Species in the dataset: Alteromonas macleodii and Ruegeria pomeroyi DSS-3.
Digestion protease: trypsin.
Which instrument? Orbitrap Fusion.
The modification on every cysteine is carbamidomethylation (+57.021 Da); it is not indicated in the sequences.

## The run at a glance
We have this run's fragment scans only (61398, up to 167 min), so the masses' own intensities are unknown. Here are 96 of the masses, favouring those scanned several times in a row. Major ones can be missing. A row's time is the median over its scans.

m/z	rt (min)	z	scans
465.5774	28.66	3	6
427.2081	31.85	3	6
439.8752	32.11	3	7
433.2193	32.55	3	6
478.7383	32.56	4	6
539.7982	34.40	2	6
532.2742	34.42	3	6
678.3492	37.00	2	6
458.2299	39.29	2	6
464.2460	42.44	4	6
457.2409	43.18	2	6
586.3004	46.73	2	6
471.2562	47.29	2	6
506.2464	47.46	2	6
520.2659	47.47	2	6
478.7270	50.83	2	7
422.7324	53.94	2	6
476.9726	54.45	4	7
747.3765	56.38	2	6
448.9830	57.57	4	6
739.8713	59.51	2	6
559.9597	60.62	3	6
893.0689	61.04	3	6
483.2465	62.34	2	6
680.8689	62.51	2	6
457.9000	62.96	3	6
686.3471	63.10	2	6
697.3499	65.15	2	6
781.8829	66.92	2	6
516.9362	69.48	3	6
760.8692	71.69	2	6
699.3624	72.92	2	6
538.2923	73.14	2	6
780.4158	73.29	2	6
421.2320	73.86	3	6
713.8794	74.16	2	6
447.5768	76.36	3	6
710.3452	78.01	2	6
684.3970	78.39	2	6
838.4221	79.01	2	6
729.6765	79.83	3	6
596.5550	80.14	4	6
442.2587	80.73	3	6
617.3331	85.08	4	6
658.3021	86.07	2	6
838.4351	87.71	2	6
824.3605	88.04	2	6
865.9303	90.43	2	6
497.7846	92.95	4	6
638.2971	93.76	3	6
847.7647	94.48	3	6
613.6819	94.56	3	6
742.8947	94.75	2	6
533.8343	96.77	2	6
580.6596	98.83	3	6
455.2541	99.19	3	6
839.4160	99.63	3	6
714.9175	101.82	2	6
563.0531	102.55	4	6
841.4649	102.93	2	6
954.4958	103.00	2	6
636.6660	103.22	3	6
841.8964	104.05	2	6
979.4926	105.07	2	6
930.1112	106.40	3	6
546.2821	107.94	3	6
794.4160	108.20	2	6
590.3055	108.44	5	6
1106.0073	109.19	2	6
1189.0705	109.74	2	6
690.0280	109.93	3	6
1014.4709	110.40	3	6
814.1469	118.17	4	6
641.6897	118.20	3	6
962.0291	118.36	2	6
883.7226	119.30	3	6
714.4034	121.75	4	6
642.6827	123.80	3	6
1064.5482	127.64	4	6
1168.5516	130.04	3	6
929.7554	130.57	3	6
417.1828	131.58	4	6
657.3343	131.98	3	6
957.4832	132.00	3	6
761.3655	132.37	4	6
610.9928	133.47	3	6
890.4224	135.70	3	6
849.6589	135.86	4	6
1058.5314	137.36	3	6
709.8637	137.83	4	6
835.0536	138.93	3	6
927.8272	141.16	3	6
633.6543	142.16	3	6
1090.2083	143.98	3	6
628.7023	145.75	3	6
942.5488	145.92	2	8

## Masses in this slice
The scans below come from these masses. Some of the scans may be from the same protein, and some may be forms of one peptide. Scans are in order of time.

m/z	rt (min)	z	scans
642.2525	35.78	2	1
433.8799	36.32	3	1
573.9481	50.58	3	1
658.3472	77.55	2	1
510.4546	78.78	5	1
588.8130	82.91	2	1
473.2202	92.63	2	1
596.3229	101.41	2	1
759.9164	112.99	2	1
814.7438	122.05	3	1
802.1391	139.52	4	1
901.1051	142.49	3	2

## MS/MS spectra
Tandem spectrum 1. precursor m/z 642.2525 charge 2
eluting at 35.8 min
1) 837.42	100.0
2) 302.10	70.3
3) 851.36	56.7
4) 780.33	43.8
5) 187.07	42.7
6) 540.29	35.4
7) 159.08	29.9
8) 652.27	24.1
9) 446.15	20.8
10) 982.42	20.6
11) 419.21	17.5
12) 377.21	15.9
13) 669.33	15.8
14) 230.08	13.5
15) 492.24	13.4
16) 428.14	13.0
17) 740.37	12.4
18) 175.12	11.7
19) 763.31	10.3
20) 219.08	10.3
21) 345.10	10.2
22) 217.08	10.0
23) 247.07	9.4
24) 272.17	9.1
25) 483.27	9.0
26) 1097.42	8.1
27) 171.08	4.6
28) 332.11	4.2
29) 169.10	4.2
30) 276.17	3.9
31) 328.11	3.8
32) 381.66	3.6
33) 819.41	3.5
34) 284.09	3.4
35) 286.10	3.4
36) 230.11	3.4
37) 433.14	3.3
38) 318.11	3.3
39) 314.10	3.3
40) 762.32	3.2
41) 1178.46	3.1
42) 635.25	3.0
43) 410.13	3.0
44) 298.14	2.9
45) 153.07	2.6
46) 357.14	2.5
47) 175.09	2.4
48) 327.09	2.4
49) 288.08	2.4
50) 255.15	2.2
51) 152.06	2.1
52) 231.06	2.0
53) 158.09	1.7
Annotated peaks: 158.09 is y(1)-NH3+, 159.08 is a(2)+, 175.12 is y(1)+, 187.07 is b(2)+, 217.08 is int(DT), 219.08 is int(DM-CO), 247.07 is int(DM), 276.17 is y(2)+, 284.09 is b(3)-H2O+, 302.10 is b(3)+, 318.11 is int(ADM), 377.21 is y(3)+, 381.66 is y(6)-H2O++, 433.14 is b(4)+, 492.24 is y(4)+, 635.25 is y(5)-NH3+, 652.27 is y(5)+, 762.32 is y(6)-H2O+, 763.31 is y(6)-NH3+, 780.33 is y(6)+, 851.36 is y(7)+, 982.42 is y(8)+, 1097.42 is y(9)+
Peptide: DADMAQCDTTR
ID confidence: 0.99
Another precursor seems to contribute: GGDDTPAEGPNPR/2 at m/z 641.79, with 230.08 is b(3)+, 272.17 is y(2)+, 345.10 is b(4)+, 446.15 is b(5)+, 483.27 is y(4)+, 540.29 is y(5)+, 669.33 is y(6)+, 740.37 is y(7)+, 837.42 is y(8)+

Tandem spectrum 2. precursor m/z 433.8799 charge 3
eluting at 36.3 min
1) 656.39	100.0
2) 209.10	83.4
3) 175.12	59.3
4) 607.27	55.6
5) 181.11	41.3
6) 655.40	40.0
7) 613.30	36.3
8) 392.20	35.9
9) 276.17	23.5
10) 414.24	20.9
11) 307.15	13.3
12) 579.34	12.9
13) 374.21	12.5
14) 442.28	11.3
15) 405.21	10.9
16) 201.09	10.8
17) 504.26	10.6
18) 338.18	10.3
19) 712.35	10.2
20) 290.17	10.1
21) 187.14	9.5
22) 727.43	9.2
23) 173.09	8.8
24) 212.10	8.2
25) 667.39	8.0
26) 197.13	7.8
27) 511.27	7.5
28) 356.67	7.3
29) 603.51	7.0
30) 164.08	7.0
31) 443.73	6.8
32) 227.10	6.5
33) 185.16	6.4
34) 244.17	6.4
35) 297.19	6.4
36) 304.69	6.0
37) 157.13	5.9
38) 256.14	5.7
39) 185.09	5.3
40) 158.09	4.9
Annotated peaks: 158.09 is y(1)-NH3+, 175.12 is y(1)+, 256.14 is y(4)++, 356.67 is y(7)++, 374.21 is y(3)+, 392.20 is y(8)++, 504.26 is y(10)-NH3++, 511.27 is y(4)+, 613.30 is y(12)-NH3++, 712.35 is y(7)+
Peptide: GSMQLAGGSHAQR
ID confidence: 0.90

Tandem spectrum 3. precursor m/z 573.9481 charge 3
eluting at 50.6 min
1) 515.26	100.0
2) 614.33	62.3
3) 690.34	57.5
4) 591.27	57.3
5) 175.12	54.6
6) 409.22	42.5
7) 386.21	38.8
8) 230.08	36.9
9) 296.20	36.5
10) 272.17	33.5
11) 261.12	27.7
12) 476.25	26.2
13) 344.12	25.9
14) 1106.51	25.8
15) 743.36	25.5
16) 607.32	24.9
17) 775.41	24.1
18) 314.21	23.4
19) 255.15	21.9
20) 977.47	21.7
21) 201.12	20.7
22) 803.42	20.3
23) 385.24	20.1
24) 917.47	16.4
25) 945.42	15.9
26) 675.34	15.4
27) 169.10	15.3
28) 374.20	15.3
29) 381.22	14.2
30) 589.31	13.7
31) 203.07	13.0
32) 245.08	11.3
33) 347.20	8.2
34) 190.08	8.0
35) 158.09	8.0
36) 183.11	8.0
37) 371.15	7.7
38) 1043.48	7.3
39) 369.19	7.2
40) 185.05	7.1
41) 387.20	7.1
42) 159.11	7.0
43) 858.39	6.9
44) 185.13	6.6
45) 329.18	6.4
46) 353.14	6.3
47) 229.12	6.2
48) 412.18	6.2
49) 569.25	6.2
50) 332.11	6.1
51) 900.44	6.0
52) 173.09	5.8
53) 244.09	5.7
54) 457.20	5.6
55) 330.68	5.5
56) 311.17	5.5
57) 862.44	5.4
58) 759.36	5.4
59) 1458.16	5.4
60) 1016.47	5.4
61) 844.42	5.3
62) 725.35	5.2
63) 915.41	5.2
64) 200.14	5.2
Annotated peaks: 158.09 is y(1)-NH3+, 169.10 is int(PA), 175.12 is y(1)+, 183.11 is int(SL-H2O), 185.05 is int(SD-H2O), 201.12 is int(SL), 203.07 is int(SD), 229.12 is int(EV), 244.09 is int(EN), 245.08 is int(DE), 255.15 is y(2)-NH3+, 272.17 is y(2)+, 332.11 is int(SDE), 369.19 is y(3)-NH3+, 371.15 is int(PASD), 381.22 is a(4)+, 386.21 is y(3)+, 409.22 is b(4)+, 515.26 is y(4)+, 569.25 is int(PTPASD), 589.31 is b(6)-H2O+, 607.32 is b(6)+, 614.33 is y(5)+, 743.36 is y(6)+, 775.41 is b(8)+, 858.39 is y(7)+, 862.44 is b(9)+, 945.42 is y(8)+, 977.47 is b(10)+, 1016.47 is y(9)+, 1106.51 is b(11)+
Peptide: ASLHPTPASDEVENPR
ID confidence: 0.99

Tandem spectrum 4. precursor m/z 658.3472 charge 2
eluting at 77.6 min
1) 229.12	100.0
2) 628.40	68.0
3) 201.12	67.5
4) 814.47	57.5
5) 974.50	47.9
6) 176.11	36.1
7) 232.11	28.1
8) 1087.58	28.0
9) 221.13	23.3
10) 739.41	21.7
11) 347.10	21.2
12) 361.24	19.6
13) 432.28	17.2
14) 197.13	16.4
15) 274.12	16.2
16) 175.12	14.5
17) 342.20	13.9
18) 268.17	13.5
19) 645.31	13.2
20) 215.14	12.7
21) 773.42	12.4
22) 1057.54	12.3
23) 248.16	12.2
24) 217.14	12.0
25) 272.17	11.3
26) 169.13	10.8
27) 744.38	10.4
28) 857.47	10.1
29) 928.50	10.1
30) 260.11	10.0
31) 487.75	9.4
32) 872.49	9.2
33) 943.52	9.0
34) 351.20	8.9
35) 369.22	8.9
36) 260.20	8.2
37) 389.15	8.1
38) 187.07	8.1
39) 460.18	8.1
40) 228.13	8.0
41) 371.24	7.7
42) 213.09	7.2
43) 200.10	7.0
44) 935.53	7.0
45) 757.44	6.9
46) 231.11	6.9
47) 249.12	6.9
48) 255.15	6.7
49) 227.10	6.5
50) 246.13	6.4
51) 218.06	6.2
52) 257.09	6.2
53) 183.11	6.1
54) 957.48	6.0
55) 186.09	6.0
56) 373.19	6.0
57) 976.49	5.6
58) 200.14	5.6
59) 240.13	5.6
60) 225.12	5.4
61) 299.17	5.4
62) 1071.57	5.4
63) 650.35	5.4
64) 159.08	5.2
Annotated peaks: 159.08 is int(GE-CO), 169.13 is int(PV-CO), 187.07 is int(GE), 197.13 is int(PV), 201.12 is a(2)+, 215.14 is int(TL), 218.06 is int(CG), 227.10 is int(EP), 229.12 is b(2)+, 246.13 is int(LC-CO), 260.20 is y(2)+, 268.17 is int(PVA), 274.12 is int(LC), 342.20 is b(3)+, 347.10 is int(CGE), 361.24 is y(3)+, 369.22 is int(PVAT), 432.28 is y(4)+, 460.18 is int(ELCG), 487.75 is y(9)++, 628.40 is y(6)+, 757.44 is y(7)+, 814.47 is y(8)+, 957.48 is y(9)-NH3+, 974.50 is y(9)+, 1087.58 is y(10)+
Peptide: VELCGEPVATLK
ID confidence: 0.99

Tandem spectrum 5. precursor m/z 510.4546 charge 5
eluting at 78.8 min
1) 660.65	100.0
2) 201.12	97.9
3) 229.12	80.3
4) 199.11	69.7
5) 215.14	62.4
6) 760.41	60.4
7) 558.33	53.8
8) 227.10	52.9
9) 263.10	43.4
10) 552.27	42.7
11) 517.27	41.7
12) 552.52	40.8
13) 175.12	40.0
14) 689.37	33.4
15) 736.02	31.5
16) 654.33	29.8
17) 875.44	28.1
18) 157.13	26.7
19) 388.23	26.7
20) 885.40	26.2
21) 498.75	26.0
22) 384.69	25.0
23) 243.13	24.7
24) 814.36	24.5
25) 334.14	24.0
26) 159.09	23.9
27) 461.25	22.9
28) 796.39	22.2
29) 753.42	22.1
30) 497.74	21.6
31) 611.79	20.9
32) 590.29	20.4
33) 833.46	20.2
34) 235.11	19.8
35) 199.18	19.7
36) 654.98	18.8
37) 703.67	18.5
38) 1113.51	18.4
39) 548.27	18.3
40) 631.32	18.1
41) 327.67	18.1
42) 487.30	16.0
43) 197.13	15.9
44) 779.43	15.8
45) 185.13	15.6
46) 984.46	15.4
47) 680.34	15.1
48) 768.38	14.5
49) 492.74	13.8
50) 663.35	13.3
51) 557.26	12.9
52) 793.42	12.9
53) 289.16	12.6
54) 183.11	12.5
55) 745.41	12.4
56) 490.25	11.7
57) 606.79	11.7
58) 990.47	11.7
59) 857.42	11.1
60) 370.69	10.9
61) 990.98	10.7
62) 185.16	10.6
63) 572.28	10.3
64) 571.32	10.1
Annotated peaks: 175.12 is y(1)+, 201.12 is a(2)+, 229.12 is b(2)+, 289.16 is y(2)+, 327.67 is y(5)++, 388.23 is y(3)+, 492.74 is y(8)++, 517.27 is y(4)+, 557.26 is y(9)++, 606.79 is y(10)++, 631.32 is int(PVRYD), 654.33 is y(5)+, 660.65 is y(16)+++, 703.67 is y(17)+++, 736.02 is y(18)+++, 768.38 is int(PVRYDH), 814.36 is y(6)+, 885.40 is y(7)+, 984.46 is y(8)+, 990.47 is y(16)++, 1113.51 is y(9)+
Peptide: VELPEPVRYDHVEVACHEVNR via the M+1 peak
ID confidence: 0.90

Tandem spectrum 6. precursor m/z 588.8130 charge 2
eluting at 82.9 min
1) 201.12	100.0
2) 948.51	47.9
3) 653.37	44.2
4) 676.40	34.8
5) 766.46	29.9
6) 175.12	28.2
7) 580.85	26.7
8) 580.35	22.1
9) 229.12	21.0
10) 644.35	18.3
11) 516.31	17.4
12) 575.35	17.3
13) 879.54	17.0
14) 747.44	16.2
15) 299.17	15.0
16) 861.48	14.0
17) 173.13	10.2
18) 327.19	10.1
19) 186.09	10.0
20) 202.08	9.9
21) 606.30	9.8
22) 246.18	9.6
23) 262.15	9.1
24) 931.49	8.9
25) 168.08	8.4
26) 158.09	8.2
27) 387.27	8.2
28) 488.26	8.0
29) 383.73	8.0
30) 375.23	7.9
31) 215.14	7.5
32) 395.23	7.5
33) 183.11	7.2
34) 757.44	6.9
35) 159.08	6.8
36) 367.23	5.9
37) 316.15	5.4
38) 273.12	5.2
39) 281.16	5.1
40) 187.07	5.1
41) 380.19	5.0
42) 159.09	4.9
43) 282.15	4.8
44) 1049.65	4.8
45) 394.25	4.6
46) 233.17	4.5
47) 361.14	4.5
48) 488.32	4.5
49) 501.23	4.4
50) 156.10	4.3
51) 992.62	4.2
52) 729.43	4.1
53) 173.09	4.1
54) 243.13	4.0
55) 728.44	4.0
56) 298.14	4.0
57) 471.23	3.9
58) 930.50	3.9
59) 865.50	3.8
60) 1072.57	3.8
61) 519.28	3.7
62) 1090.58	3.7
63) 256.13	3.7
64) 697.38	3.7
Annotated peaks: 158.09 is y(1)-NH3+, 173.09 is int(AT), 175.12 is y(1)+, 201.12 is a(2)+, 202.08 is int(SN), 229.12 is b(2)+, 262.15 is y(2)+, 273.12 is int(SNA), 298.14 is b(3)-H2O+, 316.15 is b(3)+, 375.23 is y(3)+, 488.32 is y(4)+, 501.23 is b(5)+, 575.35 is y(5)+, 676.40 is y(6)+, 747.44 is y(7)+, 861.48 is y(8)+, 930.50 is y(9)-H2O+, 931.49 is y(9)-NH3+, 948.51 is y(9)+
Peptide: DISNATSLLSR
ID confidence: 0.99
Another precursor seems to contribute: QGLLLHEIVR/2 at m/z 589.36, with 186.09 is b(2)+, 299.17 is b(3)+, 387.27 is y(3)+, 516.31 is y(4)+, 653.37 is y(5)+, 766.46 is y(6)+, 879.54 is y(7)+, 992.62 is y(8)+, 1049.65 is y(9)+

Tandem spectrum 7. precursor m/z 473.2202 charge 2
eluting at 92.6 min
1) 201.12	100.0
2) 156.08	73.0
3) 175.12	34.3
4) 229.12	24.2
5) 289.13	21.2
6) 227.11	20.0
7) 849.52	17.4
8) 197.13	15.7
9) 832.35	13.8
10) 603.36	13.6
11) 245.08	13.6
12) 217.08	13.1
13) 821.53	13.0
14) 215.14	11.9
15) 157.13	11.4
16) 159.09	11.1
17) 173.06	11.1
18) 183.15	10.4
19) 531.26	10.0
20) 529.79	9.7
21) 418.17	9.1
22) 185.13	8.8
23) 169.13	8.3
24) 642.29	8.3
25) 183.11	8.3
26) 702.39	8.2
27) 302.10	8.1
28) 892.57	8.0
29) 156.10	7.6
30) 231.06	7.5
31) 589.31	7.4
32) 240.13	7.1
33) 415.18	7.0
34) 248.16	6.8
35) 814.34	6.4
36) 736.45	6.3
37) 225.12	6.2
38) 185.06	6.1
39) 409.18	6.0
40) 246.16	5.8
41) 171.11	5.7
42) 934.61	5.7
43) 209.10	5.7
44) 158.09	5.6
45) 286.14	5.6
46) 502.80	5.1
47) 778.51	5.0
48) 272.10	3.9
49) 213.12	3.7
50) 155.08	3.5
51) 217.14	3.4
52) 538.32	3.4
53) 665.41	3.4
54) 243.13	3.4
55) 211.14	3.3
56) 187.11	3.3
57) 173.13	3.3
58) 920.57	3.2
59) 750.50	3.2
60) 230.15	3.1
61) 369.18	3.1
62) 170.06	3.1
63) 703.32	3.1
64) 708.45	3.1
Annotated peaks: 158.09 is y(1)-NH3+, 175.12 is y(1)+, 201.12 is a(2)+, 229.12 is b(2)+, 246.16 is y(2)+, 415.18 is b(4)+, 531.26 is y(6)+
Peptide: VEADGGNGAR
ID confidence: 0.25

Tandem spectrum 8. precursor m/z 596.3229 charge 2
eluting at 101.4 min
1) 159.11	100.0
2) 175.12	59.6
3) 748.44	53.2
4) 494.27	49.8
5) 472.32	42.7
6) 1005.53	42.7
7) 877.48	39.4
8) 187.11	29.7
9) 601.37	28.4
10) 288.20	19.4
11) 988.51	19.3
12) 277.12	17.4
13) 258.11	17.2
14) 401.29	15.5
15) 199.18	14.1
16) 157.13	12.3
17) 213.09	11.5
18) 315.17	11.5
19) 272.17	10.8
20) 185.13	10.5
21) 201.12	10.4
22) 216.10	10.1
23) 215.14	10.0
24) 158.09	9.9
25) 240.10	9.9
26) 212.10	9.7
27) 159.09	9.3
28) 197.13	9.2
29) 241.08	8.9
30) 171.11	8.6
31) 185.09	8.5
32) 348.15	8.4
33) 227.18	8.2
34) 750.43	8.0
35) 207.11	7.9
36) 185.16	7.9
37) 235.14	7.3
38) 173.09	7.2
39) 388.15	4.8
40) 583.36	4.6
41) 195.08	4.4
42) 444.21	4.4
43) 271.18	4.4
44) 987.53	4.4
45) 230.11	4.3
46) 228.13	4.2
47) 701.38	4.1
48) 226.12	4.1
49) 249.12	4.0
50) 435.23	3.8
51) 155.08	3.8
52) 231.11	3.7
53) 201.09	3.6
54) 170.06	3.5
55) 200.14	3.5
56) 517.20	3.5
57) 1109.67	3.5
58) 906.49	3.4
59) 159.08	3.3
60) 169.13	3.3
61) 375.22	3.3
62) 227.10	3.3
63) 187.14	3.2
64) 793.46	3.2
Annotated peaks: 157.13 is int(AI-CO), 158.09 is y(1)-NH3+, 159.11 is a(2)+, 173.09 is int(EA-CO), 175.12 is y(1)+, 185.13 is int(AI), 187.11 is b(2)+, 199.18 is int(IL-CO), 200.14 is int(VQ-CO), 201.09 is int(EA), 227.18 is int(IL), 228.13 is int(VQ), 230.11 is int(QE-CO), 240.10 is int(QE-H2O), 249.12 is int(EF-CO), 258.11 is int(QE), 271.18 is y(2)-NH3+, 277.12 is int(EF), 288.20 is y(2)+, 315.17 is b(3)+, 348.15 is int(FEA), 401.29 is y(3)+, 444.21 is b(4)+, 472.32 is y(4)+, 494.27 is y(8)-H2O++, 583.36 is y(5)-H2O+, 601.37 is y(5)+, 748.44 is y(6)+, 877.48 is y(7)+, 987.53 is y(8)-H2O+, 988.51 is y(8)-NH3+, 1005.53 is y(8)+
Peptide: SVQEFEAILR
ID confidence: 0.99

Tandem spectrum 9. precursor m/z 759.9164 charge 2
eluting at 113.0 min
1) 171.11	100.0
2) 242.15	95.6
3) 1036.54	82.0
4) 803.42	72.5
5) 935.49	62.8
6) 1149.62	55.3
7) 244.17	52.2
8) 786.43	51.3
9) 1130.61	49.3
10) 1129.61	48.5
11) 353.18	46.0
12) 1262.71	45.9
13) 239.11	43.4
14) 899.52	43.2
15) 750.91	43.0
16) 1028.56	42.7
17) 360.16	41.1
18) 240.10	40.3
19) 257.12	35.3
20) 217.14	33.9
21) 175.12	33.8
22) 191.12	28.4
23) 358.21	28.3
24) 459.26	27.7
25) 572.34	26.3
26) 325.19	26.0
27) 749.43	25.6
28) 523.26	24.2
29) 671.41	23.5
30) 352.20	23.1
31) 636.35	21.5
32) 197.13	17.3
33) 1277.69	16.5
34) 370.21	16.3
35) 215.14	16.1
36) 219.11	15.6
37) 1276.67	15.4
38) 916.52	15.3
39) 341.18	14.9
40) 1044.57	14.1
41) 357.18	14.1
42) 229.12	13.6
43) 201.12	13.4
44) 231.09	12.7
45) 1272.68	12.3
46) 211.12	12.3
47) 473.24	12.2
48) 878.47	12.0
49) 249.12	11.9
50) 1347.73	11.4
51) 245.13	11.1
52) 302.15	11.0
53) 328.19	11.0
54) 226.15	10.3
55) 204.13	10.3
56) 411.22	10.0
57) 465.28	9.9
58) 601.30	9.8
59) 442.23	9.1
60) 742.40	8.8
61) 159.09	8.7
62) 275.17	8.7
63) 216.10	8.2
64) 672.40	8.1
Annotated peaks: 175.12 is y(1)+, 239.11 is b(2)-H2O+, 240.10 is b(2)-NH3+, 257.12 is b(2)+, 352.20 is b(3)-H2O+, 353.18 is b(3)-NH3+, 370.21 is b(3)+, 465.28 is b(4)-H2O+, 523.26 is y(4)+, 636.35 is y(5)+, 749.43 is y(6)+, 750.91 is precursor-H2O++, 878.47 is y(7)+, 935.49 is y(8)+, 1036.54 is y(9)+, 1149.62 is y(10)+, 1262.71 is y(11)+
Peptide: QQILTGELLSNFR
ID confidence: 0.99
Another precursor seems to contribute: GIAFTEIDVLTNPK/2 at m/z 759.42, with 171.11 is b(2)+, 242.15 is b(3)+, 244.17 is y(2)+, 358.21 is y(3)+, 572.34 is y(5)+, 671.41 is y(6)+, 786.43 is y(7)+, 899.52 is y(8)+, 1028.56 is y(9)+, 1129.61 is y(10)+, 1276.67 is y(11)+

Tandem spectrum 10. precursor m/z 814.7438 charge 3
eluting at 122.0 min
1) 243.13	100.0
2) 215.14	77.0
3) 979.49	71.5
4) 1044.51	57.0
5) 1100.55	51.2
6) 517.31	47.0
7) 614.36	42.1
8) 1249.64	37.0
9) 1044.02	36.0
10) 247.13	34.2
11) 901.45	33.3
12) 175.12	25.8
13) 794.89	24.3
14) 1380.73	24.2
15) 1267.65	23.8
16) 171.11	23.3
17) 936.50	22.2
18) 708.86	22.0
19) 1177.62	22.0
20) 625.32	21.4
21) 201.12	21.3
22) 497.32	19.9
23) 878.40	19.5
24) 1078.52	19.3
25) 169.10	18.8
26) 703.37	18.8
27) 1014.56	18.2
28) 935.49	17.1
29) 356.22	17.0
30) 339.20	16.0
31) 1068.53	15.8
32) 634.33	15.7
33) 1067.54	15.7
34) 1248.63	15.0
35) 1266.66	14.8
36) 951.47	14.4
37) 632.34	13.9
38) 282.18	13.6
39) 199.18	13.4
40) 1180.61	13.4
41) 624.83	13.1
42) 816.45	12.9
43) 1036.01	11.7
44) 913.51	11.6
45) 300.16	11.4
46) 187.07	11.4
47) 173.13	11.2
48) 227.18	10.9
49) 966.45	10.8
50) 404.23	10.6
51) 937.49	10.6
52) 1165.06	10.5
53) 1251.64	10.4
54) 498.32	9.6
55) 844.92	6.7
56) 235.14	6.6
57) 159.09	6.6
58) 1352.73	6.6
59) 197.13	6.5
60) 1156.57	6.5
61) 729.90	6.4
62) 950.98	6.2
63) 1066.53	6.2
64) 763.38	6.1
Annotated peaks: 159.09 is W immonium, 173.13 is int(LS-CO), 175.12 is y(1)+, 187.07 is int(EG), 201.12 is int(LS), 215.14 is a(2)+, 243.13 is b(2)+, 300.16 is int(LEG), 356.22 is b(3)+, 404.23 is y(4)+, 517.31 is y(5)+, 632.34 is y(6)+, 703.37 is y(7)+, 708.86 is y(12)++, 794.89 is y(14)++, 816.45 is y(8)+, 901.45 is y(16)++, 950.98 is y(17)++, 979.49 is y(18)++, 1044.02 is y(19)++, 1100.55 is y(20)++, 1156.57 is y(21)-NH3++, 1165.06 is y(21)++
Peptide: LELEGVNVGDRWEELADLSAAR
ID confidence: 0.99

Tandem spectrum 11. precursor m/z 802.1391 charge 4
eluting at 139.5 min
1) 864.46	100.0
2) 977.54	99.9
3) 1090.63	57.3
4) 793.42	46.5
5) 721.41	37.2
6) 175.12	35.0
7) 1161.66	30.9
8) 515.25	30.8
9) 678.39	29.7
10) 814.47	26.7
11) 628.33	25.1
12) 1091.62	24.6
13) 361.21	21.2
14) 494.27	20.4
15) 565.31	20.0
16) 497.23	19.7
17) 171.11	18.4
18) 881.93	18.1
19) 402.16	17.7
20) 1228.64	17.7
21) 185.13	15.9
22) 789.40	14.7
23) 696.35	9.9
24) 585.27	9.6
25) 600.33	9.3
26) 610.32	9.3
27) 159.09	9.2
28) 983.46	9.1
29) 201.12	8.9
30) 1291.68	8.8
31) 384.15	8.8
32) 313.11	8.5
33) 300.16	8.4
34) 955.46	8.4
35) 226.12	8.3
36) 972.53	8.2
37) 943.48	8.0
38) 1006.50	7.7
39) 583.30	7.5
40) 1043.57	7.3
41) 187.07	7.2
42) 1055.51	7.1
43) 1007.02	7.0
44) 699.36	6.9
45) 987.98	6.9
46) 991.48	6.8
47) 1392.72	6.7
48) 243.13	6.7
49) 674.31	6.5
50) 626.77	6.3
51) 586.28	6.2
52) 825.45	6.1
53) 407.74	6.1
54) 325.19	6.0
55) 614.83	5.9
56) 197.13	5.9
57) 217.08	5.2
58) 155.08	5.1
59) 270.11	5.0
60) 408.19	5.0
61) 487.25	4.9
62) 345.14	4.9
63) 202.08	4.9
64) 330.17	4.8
Annotated peaks: 175.12 is y(1)+, 585.27 is b(6)+, 614.83 is y(11)++, 696.35 is y(12)++, 825.45 is y(7)+, 881.93 is y(16)++, 955.46 is y(17)++, 972.53 is y(8)+, 983.46 is b(11)+, 1043.57 is y(9)+, 1055.51 is y(19)++, 1228.64 is y(11)+
Peptide: MADPGLAAAQGLEAFGEGQYGQAFDHLLTAR
ID confidence: 0.90
Another precursor seems to contribute: IGGSEALLADLAATFR/2 at m/z 802.93, with 171.11 is b(2)+, 494.27 is y(4)+, 515.25 is b(6)+, 565.31 is y(5)+, 628.33 is b(7)+, 678.39 is y(6)+, 793.42 is y(7)+, 864.46 is y(8)+, 977.54 is y(9)+, 1090.63 is y(10)+, 1161.66 is y(11)+

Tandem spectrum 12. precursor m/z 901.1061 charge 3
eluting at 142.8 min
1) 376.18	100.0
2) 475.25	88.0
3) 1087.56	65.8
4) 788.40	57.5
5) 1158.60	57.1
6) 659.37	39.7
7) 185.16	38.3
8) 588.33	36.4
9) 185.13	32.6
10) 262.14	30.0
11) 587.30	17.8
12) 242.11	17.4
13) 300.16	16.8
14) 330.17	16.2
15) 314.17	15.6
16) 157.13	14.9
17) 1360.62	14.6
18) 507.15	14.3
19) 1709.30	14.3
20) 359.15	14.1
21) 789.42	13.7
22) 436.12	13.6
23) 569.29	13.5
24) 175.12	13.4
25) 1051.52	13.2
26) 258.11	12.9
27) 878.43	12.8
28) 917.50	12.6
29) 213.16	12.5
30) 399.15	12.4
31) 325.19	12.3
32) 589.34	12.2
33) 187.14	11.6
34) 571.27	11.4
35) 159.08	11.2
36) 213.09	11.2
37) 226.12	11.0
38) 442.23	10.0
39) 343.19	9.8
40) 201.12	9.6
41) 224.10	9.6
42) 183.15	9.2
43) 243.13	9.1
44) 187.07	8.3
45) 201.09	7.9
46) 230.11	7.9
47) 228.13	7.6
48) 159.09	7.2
Annotated peaks: 157.13 is int(AL-CO), 159.08 is b(2)+, 185.13 is int(AL), 185.16 is int(LV-CO), 187.07 is int(DA), 201.09 is int(EA), 213.09 is int(PD), 213.16 is int(LV), 242.11 is b(3)-H2O+, 243.13 is int(LE), 258.11 is int(ADA), 262.14 is y(2)+, 300.16 is int(DAL), 314.17 is int(ALE), 330.17 is int(TID), 359.15 is y(3)-NH3+, 376.18 is y(3)+, 399.15 is int(PDAD), 475.25 is y(4)+, 569.29 is b(6)-H2O+, 587.30 is b(6)+, 588.33 is y(5)+, 659.37 is y(6)+, 788.40 is y(7)+, 1087.56 is y(10)+, 1158.60 is y(11)+
Peptide: GTTIDVETSGPDADALADALEALVNDK
ID confidence: 0.90

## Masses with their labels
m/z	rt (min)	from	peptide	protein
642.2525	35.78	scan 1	DADMAQCDTTR	Tetratricopeptide repeat protein 38 (Q5LPG1)
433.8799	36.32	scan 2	GSMQLAGGSHAQR	Tetratricopeptide repeat protein 38 (Q5LPG1)
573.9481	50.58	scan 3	ASLHPTPASDEVENPR	Phosphatidic acid phosphatase type 2/haloperoxidase domain-containing protein (Q5LVF6)
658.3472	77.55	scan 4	VELCGEPVATLK	Phosphatidic acid phosphatase type 2/haloperoxidase domain-containing protein (Q5LVF6)
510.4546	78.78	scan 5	VELPEPVRYDHVEVACHEVNR via the M+1 peak	Oligopeptide/dipeptide ABC transporter, ATP-binding protein (Q5LLY8)
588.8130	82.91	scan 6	DISNATSLLSR	Tetratricopeptide repeat protein 38 (Q5LPG1)
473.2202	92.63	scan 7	VEADGGNGAR (only a guess)	Phosphatidic acid phosphatase type 2/haloperoxidase domain-containing protein (Q5LVF6), if the peptide is right
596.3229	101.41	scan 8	SVQEFEAILR	Tetratricopeptide repeat protein 38 (Q5LPG1)
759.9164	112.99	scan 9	QQILTGELLSNFR	Phosphatidic acid phosphatase type 2/haloperoxidase domain-containing protein (Q5LVF6)
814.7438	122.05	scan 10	LELEGVNVGDRWEELADLSAAR	Tetratricopeptide repeat protein 38 (Q5LPG1)
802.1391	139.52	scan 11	MADPGLAAAQGLEAFGEGQYGQAFDHLLTAR	Tetratricopeptide repeat protein 38 (Q5LPG1)
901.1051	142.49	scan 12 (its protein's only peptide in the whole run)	GTTIDVETSGPDADALADALEALVNDK	Phosphocarrier protein HPr (Q5LVI6) (rests on one peptide)

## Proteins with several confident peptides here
- Scans 1, 2, 6, 8, 10 and 11: 6 peptides of Tetratricopeptide repeat protein 38 (SPO2887, Q5LPG1). These scans cover residues 110-119, 272-304, 340-350 and 352-395 of its 456 residues.
- Scans 3, 4 and 9: 3 peptides of Phosphatidic acid phosphatase type 2/haloperoxidase domain-containing protein (SPO0746, Q5LVF6). These scans cover residues 175-187, 198-209 and 425-440 of its 456 residues. Scan 7 may belong here too.